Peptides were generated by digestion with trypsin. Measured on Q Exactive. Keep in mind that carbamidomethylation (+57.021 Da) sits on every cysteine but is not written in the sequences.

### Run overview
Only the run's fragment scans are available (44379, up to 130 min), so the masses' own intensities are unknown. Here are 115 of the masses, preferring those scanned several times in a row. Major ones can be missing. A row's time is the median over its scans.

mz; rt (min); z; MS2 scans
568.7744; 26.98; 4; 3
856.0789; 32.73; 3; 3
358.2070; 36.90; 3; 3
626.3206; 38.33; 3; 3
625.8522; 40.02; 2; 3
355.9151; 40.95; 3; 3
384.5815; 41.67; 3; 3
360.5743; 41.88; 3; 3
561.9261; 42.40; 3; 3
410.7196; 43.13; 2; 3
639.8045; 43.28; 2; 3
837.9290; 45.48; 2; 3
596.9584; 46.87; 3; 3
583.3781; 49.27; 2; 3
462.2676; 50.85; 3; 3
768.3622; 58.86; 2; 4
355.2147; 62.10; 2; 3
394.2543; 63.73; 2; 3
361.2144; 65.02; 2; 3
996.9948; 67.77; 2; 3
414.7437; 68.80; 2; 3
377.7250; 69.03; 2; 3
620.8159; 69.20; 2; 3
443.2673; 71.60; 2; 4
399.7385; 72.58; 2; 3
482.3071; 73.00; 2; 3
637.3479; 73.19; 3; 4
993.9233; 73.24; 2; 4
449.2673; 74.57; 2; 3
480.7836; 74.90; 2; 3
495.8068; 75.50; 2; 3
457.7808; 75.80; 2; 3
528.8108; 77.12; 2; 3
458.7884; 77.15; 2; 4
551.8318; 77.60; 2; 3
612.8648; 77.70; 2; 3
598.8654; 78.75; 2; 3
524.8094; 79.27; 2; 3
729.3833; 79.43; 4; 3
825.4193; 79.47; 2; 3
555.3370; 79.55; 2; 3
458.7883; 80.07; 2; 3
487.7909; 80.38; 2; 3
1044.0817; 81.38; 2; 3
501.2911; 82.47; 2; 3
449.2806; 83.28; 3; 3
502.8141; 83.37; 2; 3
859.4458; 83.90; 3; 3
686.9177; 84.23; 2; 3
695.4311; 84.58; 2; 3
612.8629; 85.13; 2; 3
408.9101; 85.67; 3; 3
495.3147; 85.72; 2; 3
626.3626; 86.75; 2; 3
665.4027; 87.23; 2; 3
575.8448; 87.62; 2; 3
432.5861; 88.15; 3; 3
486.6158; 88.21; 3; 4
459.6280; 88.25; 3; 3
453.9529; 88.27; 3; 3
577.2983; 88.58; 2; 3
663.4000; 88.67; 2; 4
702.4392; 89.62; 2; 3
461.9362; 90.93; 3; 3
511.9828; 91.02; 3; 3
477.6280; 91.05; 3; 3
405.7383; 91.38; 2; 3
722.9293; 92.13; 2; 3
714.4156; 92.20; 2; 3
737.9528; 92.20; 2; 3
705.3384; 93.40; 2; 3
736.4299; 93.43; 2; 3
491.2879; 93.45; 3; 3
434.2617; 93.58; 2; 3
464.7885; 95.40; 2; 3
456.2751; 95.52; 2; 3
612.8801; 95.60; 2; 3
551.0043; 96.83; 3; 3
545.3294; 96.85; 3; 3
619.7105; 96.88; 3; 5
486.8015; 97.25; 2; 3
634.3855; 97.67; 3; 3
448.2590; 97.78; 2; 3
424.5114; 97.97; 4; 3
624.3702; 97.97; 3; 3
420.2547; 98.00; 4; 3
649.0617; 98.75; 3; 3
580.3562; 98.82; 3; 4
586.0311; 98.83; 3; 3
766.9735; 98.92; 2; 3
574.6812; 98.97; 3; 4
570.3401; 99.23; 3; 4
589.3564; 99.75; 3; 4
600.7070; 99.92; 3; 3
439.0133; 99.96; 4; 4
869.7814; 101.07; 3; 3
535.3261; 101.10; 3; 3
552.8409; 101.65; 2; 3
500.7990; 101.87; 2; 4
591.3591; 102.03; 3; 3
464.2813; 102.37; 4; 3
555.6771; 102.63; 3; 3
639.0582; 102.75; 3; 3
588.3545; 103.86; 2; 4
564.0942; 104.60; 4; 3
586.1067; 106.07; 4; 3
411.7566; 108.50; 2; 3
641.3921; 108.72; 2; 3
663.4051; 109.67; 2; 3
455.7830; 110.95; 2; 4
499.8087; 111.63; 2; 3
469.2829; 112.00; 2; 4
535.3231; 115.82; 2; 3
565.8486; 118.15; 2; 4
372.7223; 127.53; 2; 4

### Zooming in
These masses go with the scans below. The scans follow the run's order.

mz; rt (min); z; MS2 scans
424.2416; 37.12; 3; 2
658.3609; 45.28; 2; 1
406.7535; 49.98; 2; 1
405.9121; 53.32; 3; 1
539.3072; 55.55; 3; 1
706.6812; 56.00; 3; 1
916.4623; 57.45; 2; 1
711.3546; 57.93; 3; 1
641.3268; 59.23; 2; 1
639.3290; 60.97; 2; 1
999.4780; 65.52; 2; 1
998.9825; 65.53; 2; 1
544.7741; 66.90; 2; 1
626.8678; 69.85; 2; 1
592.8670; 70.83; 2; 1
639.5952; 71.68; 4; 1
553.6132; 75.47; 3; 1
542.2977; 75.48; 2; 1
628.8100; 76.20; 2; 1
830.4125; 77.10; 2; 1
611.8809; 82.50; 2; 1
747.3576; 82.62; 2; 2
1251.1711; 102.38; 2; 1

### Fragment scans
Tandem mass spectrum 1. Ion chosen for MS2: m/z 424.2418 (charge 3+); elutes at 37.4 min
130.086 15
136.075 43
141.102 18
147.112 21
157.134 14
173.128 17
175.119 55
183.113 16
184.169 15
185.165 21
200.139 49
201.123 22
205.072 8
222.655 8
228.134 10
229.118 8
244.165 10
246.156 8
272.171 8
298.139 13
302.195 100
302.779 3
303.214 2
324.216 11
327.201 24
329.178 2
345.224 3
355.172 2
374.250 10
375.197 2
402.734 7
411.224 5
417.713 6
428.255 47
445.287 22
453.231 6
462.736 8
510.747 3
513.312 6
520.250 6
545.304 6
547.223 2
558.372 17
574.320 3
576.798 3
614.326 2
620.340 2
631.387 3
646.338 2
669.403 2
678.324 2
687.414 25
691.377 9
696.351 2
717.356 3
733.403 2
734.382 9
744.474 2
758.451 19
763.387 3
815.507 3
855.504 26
Possible peptides:
  NLSTPAEIAAKR, 0.99
Peak identities: y1 175.119, a2 200.139, b2 228.134, b3-17 298.139, y2 303.214, y3 374.250, internal-PAEI 411.224, y8(2+) 428.255, y4 445.287, y5 558.372, y6-18 669.403, y6 687.414, y7 758.451, y8 855.504

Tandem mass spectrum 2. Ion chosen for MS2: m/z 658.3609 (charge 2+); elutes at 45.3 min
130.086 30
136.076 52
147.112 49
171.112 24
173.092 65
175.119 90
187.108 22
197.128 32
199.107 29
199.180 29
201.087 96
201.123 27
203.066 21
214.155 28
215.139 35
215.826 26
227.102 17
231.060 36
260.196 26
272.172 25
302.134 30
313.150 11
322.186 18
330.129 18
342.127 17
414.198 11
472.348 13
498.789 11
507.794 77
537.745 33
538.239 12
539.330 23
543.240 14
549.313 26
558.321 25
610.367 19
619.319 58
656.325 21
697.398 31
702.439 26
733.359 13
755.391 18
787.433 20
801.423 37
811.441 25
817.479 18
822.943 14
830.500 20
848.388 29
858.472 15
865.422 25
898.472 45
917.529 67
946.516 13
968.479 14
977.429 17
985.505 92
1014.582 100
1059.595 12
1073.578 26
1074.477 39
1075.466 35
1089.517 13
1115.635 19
Possible peptides:
  AETPSQTEIVLK, 0.99
Peak identities: y1-17 130.086, y1 147.112, a2 173.092, b2 201.087, y2 260.196, b3 302.134, internal-PSQ 313.150, internal-TPSQ 414.198, y4 472.348, y9-18(2+) 498.789, y9(2+) 507.794, internal-PSQTE 543.240, y10-18(2+) 549.313, y10(2+) 558.321, internal-PSQTEI 656.325, y6 702.439, y7 830.500, y8 917.529, y9 1014.582, y10 1115.635

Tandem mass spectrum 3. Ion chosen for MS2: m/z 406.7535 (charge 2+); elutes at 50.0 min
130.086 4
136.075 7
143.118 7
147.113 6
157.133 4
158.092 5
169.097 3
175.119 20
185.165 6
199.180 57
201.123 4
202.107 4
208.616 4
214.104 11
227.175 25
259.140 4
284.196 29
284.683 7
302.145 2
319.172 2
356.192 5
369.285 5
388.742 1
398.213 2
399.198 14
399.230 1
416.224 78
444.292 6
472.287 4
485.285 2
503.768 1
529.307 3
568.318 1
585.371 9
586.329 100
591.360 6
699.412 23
Possible peptides:
  ILGIPSGR, 0.95
Peak identities: y1-17 158.092, y1 175.119, a2 199.180, y4(2+) 208.616, b2 227.175, b3 284.196, y3-17 302.145, y3 319.172, y4-18 398.213, y4-17 399.198, y4 416.224, y5 529.307, y6-18 568.318, y6 586.329, y7 699.412

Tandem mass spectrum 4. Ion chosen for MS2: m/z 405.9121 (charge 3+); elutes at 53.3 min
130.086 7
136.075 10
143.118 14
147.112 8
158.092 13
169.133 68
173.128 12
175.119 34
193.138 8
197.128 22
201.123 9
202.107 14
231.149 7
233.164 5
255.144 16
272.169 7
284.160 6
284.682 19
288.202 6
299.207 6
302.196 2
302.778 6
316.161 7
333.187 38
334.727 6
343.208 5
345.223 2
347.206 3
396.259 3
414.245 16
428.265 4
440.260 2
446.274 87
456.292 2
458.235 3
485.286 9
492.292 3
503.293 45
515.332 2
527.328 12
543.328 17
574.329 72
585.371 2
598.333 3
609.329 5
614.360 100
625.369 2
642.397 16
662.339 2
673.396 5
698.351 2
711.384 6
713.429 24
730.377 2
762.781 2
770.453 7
Possible peptides:
  KAVFPVAGLGTR, 0.99
Peak identities: y1-17 158.092, internal-PV-28 169.133, y1 175.119, internal-PV 197.128, b5(2+) 272.169, b3 299.207, y3-17 316.161, y3 333.187, b4-18 428.265, b4 446.274, y5-18 485.286, y5 503.293, a5 515.332, b5 543.328, y6 574.329, b6-17 625.369, b6 642.397, y7 673.396, b7 713.429, b8 770.453

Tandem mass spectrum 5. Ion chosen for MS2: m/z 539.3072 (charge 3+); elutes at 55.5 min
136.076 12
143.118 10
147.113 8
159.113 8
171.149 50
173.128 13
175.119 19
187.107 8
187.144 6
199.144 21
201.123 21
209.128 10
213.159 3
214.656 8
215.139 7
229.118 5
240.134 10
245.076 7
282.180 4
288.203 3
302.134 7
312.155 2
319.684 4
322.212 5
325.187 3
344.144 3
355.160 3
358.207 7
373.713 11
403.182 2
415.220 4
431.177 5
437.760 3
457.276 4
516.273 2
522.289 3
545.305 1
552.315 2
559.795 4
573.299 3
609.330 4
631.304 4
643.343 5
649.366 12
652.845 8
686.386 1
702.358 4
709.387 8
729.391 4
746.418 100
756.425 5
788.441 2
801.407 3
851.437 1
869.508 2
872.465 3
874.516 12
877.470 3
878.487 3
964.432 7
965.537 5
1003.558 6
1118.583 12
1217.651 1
Possible peptides:
  VVLSVDEKPPYTIR, 0.99
Peak identities: immonium Y 136.076, internal-SV-28 159.113, a2 171.149, internal-LS-28 173.128, y1 175.119, internal-SV 187.107, internal-TI-28 187.144, b2 199.144, internal-LS 201.123, internal-VL 213.159, internal-TI 215.139, internal-DE 245.076, y2 288.203, internal-SVD 302.134, y5(2+) 325.187, internal-VDE 344.144, y6(2+) 373.713, internal-LSVD 415.220, internal-SVDE 431.177, y7(2+) 437.760, y4 552.315, y9(2+) 559.795, y10(2+) 609.330, y5 649.366, y11(2+) 652.845, y12(2+) 709.387, y6-17 729.391, y6 746.418, y7 874.516, y8 1003.558, y9 1118.583, y10 1217.651

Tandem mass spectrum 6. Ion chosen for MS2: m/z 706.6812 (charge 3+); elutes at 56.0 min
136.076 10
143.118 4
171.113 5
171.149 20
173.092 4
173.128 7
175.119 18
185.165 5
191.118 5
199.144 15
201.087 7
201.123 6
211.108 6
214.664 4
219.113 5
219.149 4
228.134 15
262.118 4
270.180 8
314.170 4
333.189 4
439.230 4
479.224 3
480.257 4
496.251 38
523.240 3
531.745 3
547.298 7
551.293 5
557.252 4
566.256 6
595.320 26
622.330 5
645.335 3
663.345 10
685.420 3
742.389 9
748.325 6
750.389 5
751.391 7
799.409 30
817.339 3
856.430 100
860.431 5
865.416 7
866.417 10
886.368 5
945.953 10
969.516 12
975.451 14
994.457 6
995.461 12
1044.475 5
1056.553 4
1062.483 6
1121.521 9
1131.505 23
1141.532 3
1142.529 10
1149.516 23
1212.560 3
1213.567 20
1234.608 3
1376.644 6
Possible peptides:
  VQYRPSEDSSLGGFVGYTR, 0.99
Peak identities: immonium Y 136.076, internal-LG-28 143.118, internal-LG 171.113, internal-SL-28 173.128, y1 175.119, internal-SL 201.123, b2-17 211.108, b2 228.134, internal-GGF 262.118, y3 439.230, y4-17 479.224, y4 496.251, b9(2+) 531.745, b4 547.298, b10-18(2+) 566.256, y5 595.320, y6 742.389, y7 799.409, y8 856.430, b7 860.431, y17(2+) 945.953, y9 969.516, b8 975.451, b9-18 1044.475, y10 1056.553, b9 1062.483, a10 1121.521, b10-18 1131.505, b10 1149.516, b13 1376.644

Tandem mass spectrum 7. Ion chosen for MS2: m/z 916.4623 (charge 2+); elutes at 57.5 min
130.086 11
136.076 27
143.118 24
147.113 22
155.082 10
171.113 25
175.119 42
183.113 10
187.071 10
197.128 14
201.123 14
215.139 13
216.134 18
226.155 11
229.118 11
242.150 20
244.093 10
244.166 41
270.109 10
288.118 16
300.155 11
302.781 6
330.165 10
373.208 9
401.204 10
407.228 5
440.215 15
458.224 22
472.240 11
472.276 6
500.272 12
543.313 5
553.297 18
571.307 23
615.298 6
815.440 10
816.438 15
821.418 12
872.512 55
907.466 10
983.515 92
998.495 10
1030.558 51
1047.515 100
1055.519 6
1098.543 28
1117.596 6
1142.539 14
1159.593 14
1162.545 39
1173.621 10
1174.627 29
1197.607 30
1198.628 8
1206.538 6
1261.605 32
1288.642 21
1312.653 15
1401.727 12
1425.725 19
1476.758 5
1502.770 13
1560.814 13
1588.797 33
Possible peptides:
  AVATDIVDPETGEIVM(ox)R, 0.99
Peak identities: a2 143.118, b2 171.113, y1 175.119, b3 242.150, internal-ATD-18 270.109, internal-ATD 288.118, internal-GEI 300.155, internal-TDI 330.165, internal-ATDI 401.204, b5-18 440.215, b5 458.224, a6 543.313, b6-18 553.297, b6 571.307, y7 821.418, y9-64 983.515, y9 1047.515, y10-64 1098.543, y10 1162.545, y11-64 1197.607, y11 1261.605, y13-64 1425.725

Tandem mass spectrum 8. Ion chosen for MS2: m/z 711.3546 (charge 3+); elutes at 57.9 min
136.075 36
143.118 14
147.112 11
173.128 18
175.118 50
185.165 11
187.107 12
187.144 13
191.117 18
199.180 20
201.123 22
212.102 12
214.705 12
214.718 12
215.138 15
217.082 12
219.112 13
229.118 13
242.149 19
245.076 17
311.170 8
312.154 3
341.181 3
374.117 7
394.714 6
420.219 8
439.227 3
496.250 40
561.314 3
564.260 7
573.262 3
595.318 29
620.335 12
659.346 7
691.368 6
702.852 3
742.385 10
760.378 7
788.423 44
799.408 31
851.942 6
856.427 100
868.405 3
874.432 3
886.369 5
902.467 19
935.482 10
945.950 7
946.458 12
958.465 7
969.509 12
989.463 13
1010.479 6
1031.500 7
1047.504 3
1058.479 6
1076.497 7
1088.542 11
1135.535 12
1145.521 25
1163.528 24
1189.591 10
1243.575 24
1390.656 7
Possible peptides: no reliable match

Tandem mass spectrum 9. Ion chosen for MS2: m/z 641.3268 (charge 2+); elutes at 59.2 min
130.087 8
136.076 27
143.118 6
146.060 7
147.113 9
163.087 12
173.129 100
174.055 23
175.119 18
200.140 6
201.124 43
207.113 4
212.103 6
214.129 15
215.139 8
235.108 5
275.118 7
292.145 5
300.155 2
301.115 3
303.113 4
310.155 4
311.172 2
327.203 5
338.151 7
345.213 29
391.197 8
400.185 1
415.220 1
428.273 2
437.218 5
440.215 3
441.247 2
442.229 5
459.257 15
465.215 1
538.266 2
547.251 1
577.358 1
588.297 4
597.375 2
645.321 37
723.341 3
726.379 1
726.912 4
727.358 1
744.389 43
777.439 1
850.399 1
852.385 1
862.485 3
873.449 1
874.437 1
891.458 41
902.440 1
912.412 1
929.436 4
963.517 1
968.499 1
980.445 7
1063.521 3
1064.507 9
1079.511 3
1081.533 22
Possible peptides:
  TVW(kyn)FVGENPTK, 0.90
Peak identities: y1-17 130.087, y1 147.113, a2 173.129, b2 201.124, internal-NP 212.103, internal-GEN 301.115, internal-W(kyn)F-28 310.155, y3-18 327.203, internal-W(kyn)F 338.151, y3 345.213, b3 391.197, internal-VGEN 400.185, internal-VW(kyn)F 437.218, y4-18 441.247, y4-17 442.229, y4 459.257, b4 538.266, y5 588.297, y6 645.321, y7-18 726.379, y7-17 727.358, y7 744.389, y8-18 873.449, y8-17 874.437, y8 891.458, y9-18 1063.521, y9-17 1064.507, y9 1081.533

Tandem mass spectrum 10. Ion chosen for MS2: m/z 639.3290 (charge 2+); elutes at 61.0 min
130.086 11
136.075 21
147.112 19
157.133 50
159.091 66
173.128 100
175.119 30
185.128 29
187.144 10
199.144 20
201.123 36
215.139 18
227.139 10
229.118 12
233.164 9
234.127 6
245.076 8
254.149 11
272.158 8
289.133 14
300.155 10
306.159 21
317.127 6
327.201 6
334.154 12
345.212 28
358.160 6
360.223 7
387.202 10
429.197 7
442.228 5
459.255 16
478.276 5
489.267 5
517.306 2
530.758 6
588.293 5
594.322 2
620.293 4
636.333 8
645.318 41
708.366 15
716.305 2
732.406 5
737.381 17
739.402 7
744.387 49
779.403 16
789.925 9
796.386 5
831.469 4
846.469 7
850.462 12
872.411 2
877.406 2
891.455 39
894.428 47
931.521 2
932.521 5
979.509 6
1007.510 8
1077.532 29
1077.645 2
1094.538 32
Against scan 9, this peptide measures about 4.00 Da lighter. The peaks in common include that scan's b2, y1, y3, y4, y5, y6, y7 and y8. Shifted by that mass: scan 9's b3 to 387.202, y9 to 1077.532.
Possible peptides:
  TVWFVGENPTK, 0.99
Peak identities: y1-17 130.086, y1 147.112, immonium W 159.091, a2 173.128, b2 201.123, internal-WF-28 306.159, y3-18 327.201, internal-WF 334.154, y3 345.212, b3 387.202, y4-17 442.228, y4 459.255, y9-17(2+) 530.758, y5 588.293, y6 645.318, y7 744.387, y8 891.455, y9 1077.532

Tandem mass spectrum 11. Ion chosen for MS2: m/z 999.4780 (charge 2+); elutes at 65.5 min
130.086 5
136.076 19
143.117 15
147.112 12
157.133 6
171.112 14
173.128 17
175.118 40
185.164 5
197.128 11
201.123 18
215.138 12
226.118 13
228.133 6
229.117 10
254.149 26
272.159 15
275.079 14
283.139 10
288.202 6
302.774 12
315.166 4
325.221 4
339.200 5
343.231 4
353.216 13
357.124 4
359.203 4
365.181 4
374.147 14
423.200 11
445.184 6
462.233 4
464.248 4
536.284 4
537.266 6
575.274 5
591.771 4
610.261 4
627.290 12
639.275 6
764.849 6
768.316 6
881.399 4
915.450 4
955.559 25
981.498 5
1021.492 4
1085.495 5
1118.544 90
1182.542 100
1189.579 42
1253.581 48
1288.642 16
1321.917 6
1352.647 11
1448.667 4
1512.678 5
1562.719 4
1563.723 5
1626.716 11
Possible peptides:
  GITVNCVAPGFIETDM(ox)TR picked at isotope +1, 0.99
Peak identities: a2 143.117, b2 171.112, internal-TV-28 173.128, y1 175.118, internal-IT-18 197.128, internal-TV 201.123, internal-IT 215.138, internal-APG 226.118, b3-18 254.149, b3 272.159, internal-NC 275.079, internal-TVN 315.166, b4-18 353.216, y3-64 359.203, internal-VNC 374.147, y3 423.200, internal-NCVA 445.184, y5-64 575.274, y10(2+) 591.771, y11(2+) 627.290, y5 639.275, y6 768.316, y7 881.399, y9-64 1021.492, y9 1085.495, y10-64 1118.544, y10 1182.542, y11-64 1189.579, y11 1253.581, y12-64 1288.642, y12 1352.647, y13 1512.678, y14-64 1562.719, y14-64 13C 1563.723, y14 1626.716

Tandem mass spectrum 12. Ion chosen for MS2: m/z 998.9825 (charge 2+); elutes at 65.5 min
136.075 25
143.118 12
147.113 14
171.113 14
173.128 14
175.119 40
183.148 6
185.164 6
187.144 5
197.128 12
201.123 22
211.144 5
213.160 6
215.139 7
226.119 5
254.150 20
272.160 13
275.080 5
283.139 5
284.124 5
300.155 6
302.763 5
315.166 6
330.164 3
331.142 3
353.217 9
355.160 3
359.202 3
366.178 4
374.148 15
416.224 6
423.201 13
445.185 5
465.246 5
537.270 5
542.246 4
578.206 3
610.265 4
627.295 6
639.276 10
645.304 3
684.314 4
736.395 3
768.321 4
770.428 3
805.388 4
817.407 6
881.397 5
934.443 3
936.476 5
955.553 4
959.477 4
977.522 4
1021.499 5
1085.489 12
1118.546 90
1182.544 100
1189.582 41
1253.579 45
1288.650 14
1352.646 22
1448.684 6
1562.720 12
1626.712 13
Possible peptides:
  GITVNCVAPGFIETDM(ox)TR, 0.99
Peak identities: a2 143.118, b2 171.113, internal-TV-28 173.128, y1 175.119, internal-IT-28 187.144, internal-IT-18 197.128, internal-TV 201.123, internal-IT 215.139, internal-APG 226.119, b3-18 254.150, b3 272.160, internal-NC 275.080, internal-TVN 315.166, internal-CVA 331.142, b4-18 353.217, y3-64 359.202, internal-VNC 374.148, y3 423.201, internal-NCVA 445.185, y11(2+) 627.295, y5 639.276, b6 645.304, y6 768.321, y7-64 817.407, y7 881.397, y9-64 1021.499, y9 1085.489, y10-64 1118.546, y10 1182.544, y11-64 1189.582, y11 1253.579, y12-64 1288.650, y12 1352.646, y13-64 1448.684, y14-64 1562.720, y14 1626.712

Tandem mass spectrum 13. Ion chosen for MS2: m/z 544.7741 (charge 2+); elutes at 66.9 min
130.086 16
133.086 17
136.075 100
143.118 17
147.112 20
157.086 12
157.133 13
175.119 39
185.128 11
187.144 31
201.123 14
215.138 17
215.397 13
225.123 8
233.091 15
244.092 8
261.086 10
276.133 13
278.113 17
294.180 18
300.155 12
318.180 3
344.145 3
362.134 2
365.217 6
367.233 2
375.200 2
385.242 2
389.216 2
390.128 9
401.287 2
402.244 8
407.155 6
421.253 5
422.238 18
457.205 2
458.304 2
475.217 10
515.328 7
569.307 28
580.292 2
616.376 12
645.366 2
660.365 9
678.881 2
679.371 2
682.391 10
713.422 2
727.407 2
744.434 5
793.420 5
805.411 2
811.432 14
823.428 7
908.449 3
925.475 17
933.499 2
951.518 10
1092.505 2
Possible peptides:
  YNELFGAFK, 0.99
Peak identities: y1-17 130.086, immonium Y 136.075, y1 147.112, internal-NE 244.092, b2-17 261.086, internal-FGA 276.133, b2 278.113, y2 294.180, internal-LFG 318.180, y3 365.217, internal-LFGA 389.216, b3-17 390.128, b3 407.155, y4 422.238, y5 569.307, y6 682.391, y7-18 793.420, y7 811.432, y8-17 908.449, y8 925.475

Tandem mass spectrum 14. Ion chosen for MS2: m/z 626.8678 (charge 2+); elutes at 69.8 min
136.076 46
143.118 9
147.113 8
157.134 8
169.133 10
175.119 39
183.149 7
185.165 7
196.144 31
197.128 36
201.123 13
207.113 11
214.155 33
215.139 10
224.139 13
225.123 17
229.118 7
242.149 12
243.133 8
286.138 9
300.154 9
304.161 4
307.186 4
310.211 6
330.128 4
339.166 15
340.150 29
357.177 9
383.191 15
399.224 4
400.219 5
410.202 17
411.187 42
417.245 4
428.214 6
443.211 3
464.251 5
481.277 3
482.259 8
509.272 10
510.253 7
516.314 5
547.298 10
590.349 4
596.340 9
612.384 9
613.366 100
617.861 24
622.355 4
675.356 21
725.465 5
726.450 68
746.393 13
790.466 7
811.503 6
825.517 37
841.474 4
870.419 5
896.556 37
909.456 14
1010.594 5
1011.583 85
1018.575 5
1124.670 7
Possible peptides:
  QLDAVLPVIER, 0.99
Peak identities: internal-PV-28 169.133, y1 175.119, internal-PV 197.128, internal-LD-28 201.123, a2 214.155, b2-18 224.139, b2-17 225.123, internal-LD 229.118, b2 242.149, internal-DAV 286.138, internal-LDA 300.154, y2 304.161, y5(2+) 307.186, internal-VLP 310.211, b3-18 339.166, b3-17 340.150, b3 357.177, internal-LDAV 399.224, y3-17 400.219, b4-18 410.202, b4-17 411.187, y3 417.245, b4 428.214, b5-18 509.272, b5-17 510.253, y4 516.314, y5-17 596.340, y5 613.366, parent-18(2+) 617.861, b6-18 622.355, y6 726.450, y7 825.517, y8 896.556, y9 1011.583, y10 1124.670
Probably mixed in: IEEALGDAAVYAGAGAFPR/3 at m/z 626.65, with b2 243.133, b4 443.211, y5 547.298, y7 675.356, y8 746.393, b9 870.419, y9 909.456

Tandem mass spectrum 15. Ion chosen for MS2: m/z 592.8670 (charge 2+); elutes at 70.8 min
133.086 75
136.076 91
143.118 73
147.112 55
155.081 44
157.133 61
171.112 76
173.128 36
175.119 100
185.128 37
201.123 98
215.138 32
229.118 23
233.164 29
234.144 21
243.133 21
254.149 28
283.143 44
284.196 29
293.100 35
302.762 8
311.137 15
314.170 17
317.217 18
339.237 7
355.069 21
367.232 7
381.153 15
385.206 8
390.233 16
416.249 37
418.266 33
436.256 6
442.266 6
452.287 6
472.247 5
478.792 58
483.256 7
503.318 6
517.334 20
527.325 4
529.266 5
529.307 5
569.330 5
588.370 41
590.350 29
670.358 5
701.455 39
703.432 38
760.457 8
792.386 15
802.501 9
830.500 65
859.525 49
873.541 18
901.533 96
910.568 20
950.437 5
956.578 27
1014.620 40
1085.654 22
Possible peptides:
  VALAELAVTGIK, 0.99
Peak identities: a2 143.118, y1 147.112, b2 171.112, b3 284.196, internal-LAE 314.170, y3 317.217, internal-ALAE 385.206, y4 418.266, y9-18(2+) 442.266, y5 517.334, y6 588.370, y7 701.455, y8 830.500, y9 901.533, y10 1014.620, y11 1085.654

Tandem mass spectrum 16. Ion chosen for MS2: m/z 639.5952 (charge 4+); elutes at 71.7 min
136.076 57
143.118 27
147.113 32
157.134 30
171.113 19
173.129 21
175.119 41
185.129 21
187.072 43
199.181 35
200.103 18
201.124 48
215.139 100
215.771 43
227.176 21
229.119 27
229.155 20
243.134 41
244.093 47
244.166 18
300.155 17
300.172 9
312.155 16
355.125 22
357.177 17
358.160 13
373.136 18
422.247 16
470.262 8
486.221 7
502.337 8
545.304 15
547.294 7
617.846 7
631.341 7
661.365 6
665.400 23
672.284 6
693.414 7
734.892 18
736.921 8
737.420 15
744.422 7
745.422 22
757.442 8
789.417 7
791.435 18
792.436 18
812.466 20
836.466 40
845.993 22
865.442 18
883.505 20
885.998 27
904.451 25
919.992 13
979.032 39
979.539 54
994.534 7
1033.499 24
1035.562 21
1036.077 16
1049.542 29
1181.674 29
Possible peptides:
  IEDQLGEVAQYKGLQAFYNLKK, 0.99
Peak identities: immonium Y 136.076, y1 147.113, a2 215.139, b2 243.134, internal-LGE 300.155, internal-EDQ-18 355.125, internal-DQL 357.177, b3 358.160, internal-EDQ 373.136, b4 486.221, y4 502.337, y5 665.400, y12(2+) 736.921, y13-17(2+) 792.436, y6 812.466, y14(2+) 836.466, y7 883.505, y15(2+) 885.998, y17(2+) 979.032, y17(2+) 13C 979.539, y8-17 994.534, y18(2+) 1035.562, y10 1181.674

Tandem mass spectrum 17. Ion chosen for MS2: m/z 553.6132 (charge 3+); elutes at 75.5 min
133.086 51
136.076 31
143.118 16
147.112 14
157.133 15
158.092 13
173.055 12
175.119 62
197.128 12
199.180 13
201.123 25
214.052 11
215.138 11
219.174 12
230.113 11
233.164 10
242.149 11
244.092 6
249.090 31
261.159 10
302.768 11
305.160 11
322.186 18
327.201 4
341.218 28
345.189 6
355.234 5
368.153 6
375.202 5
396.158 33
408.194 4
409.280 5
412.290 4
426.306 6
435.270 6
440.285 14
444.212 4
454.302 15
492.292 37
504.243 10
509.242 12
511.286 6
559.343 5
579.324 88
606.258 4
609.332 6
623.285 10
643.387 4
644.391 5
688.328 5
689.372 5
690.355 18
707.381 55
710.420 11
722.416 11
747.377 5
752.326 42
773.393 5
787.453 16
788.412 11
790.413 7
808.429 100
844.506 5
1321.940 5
Possible peptides:
  TM(ox)FLNEVTQSGIFR, 0.99
Peak identities: y1-17 158.092, y1 175.119, internal-VT 201.123, internal-TQ 230.113, internal-FL-28 233.164, internal-NE 244.092, b2 249.090, internal-FL 261.159, y2-17 305.160, y2 322.186, y6-18(2+) 345.189, internal-FLN 375.202, b3 396.158, internal-M(ox)FL 408.194, y3 435.270, y4 492.292, internal-FLNE 504.243, b4 509.242, y5 579.324, b5-17 606.258, b5 623.285, b6-64 688.328, y6-18 689.372, y6-17 690.355, y6 707.381, b6 752.326, y7-18 790.413, y7 808.429

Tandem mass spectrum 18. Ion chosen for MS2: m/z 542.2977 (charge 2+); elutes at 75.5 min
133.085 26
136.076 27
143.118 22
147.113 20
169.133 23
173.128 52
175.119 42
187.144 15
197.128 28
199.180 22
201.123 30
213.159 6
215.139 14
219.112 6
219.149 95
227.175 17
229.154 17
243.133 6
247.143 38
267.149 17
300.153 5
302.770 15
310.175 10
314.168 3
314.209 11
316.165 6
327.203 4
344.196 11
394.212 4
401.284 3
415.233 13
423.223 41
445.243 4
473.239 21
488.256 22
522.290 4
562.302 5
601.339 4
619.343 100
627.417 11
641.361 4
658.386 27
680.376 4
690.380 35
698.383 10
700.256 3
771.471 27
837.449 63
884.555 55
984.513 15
Possible peptides:
  VFFAPVFEK, 0.99
Peak identities: y1 147.113, internal-PV-28 169.133, internal-PV 197.128, internal-FA 219.112, a2 219.149, b2 247.143, y5(2+) 310.175, internal-FAP 316.165, internal-PVF 344.196, b3 394.212, internal-FAPV 415.233, y3 423.223, internal-PVFE 473.239, y4 522.290, b5 562.302, y5-18 601.339, y5 619.343, y6 690.380, y7 837.449, y8 984.513

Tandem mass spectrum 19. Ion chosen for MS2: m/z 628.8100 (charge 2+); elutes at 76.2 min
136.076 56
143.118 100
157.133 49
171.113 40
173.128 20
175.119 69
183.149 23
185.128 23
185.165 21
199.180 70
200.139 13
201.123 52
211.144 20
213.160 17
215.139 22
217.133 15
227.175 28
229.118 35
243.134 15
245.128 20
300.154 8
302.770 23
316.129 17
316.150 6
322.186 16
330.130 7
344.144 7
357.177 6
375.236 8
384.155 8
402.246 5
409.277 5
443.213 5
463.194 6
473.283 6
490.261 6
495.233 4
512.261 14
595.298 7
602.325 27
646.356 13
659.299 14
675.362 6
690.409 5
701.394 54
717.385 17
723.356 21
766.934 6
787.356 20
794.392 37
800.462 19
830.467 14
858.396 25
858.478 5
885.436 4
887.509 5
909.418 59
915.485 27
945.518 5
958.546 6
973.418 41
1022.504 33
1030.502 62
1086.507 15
Possible peptides:
  GILDAQM(ox)W(kyn)FR, 0.90
Peak identities: a2 143.118, b2 171.113, y1 175.119, internal-LDA 300.154, y2 322.186, y3-17 495.233, y3 512.261, y4-64 595.298, y4 659.299, y5-64 723.356, y5 787.356, y6-64 794.392, y6 858.396, y7-64 909.418, y7 973.418, y8-64 1022.504, y8 1086.507

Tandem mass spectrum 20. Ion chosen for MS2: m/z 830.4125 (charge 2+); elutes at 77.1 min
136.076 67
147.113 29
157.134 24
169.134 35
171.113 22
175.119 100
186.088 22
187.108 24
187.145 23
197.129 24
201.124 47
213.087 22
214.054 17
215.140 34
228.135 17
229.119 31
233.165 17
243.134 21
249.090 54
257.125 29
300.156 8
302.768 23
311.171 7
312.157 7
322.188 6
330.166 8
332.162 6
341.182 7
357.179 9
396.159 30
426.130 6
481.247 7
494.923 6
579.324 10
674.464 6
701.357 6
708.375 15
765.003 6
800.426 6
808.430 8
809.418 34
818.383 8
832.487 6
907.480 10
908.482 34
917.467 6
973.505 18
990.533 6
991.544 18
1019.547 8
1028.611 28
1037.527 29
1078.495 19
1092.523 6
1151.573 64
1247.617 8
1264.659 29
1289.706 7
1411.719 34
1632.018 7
Compared with scan 17, the neutral mass is about 0.99 Da heavier. Shared peaks include that scan's b2, b3, y1, y2 and y5. Moved by the same mass: scan 17's y6 to 708.375, y7 to 809.418.
Possible peptides:
  TM(ox)FLNEVTQ(deam)SGIFR, 0.99
Peak identities: y1 175.119, b2 249.090, internal-EVT-18 312.157, y2 322.188, internal-EVT 330.166, b3-64 332.162, internal-LNE 357.179, b3 396.159, y5 579.324, y6 708.375, y7 809.418, y8 908.482, y9 1037.527, y10 1151.573, y11-17 1247.617, y11 1264.659, y12 1411.719

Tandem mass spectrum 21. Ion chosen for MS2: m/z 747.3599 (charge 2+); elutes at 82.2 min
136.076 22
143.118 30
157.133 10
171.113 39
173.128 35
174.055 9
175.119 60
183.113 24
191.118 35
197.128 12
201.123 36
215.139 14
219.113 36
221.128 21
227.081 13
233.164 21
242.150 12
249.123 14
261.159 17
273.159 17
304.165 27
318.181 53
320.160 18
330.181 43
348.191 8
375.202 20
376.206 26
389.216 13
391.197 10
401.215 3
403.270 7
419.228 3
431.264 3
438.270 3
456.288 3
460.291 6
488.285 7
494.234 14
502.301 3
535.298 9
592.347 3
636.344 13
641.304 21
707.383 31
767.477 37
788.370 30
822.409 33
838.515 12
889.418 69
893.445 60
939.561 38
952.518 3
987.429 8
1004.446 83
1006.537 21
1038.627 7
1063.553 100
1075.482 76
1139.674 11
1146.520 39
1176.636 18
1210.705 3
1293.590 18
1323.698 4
Possible peptides:
  VTFAADTFFGFDR, 0.99
Peak identities: a2 173.128, y1 175.119, b2-18 183.113, b2 201.123, internal-TFA 320.160, b3-18 330.181, b3 348.191, internal-TFAA 391.197, b4-18 401.215, b4 419.228, y4 494.234, y5 641.304, y6 788.370, y7 889.418, y8 1004.446, y9 1075.482, y10 1146.520, y11 1293.590

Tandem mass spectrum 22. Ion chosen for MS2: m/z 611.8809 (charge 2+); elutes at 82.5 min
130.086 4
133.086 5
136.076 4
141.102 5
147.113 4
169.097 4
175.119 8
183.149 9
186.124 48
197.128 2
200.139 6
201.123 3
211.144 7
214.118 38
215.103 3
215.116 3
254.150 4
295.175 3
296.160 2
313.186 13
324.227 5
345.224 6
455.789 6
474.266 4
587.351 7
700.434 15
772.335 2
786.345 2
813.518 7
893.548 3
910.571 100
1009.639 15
Possible peptides:
  NVVPILIEGLR, 0.99
Peak identities: y1 175.119, internal-PI-28 183.149, a2 186.124, internal-VP 197.128, internal-PI 211.144, b2 214.118, b3-18 295.175, b3-17 296.160, b3 313.186, internal-PIL 324.227, y3 345.224, y8(2+) 455.789, y4 474.266, y5 587.351, y6 700.434, y7 813.518, y8-17 893.548, y8 910.571, y9 1009.639

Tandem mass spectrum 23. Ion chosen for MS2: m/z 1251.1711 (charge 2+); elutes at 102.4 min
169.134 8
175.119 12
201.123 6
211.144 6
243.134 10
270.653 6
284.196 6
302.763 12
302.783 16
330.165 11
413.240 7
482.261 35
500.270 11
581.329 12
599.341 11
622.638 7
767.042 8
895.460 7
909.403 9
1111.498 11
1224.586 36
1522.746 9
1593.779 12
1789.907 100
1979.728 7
Possible peptides:
  VSLELGIPVANAILTTYNEEQAR, 0.90
Peak identities: y1 175.119, internal-SL 201.123, internal-IP 211.144, internal-LE 243.134, internal-LGI 284.196, internal-SLE 330.165, internal-LELG 413.240, b6-18 581.329, b6 599.341, y16(2+) 895.460, y7 909.403, y9 1111.498, y10 1224.586, y13 1522.746, y14 1593.779, y16 1789.907

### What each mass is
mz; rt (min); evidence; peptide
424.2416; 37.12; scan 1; NLSTPAEIAAKR
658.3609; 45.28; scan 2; AETPSQTEIVLK
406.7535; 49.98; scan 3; ILGIPSGR
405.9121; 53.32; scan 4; KAVFPVAGLGTR
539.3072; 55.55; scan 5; VVLSVDEKPPYTIR
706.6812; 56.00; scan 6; VQYRPSEDSSLGGFVGYTR
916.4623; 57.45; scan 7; AVATDIVDPETGEIVM(ox)R
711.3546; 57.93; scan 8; unknown
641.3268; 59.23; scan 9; TVW(kyn)FVGENPTK
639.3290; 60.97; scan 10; TVWFVGENPTK
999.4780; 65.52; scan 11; GITVNCVAPGFIETDM(ox)TR picked at isotope +1
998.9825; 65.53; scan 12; GITVNCVAPGFIETDM(ox)TR
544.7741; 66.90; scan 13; YNELFGAFK
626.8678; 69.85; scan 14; QLDAVLPVIER
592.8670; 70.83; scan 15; VALAELAVTGIK
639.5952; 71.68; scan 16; IEDQLGEVAQYKGLQAFYNLKK
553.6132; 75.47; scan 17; TM(ox)FLNEVTQSGIFR
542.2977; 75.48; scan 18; VFFAPVFEK
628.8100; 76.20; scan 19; GILDAQM(ox)W(kyn)FR
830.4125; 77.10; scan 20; TM(ox)FLNEVTQ(deam)SGIFR
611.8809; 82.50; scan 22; NVVPILIEGLR
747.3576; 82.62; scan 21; VTFAADTFFGFDR
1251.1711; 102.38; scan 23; VSLELGIPVANAILTTYNEEQAR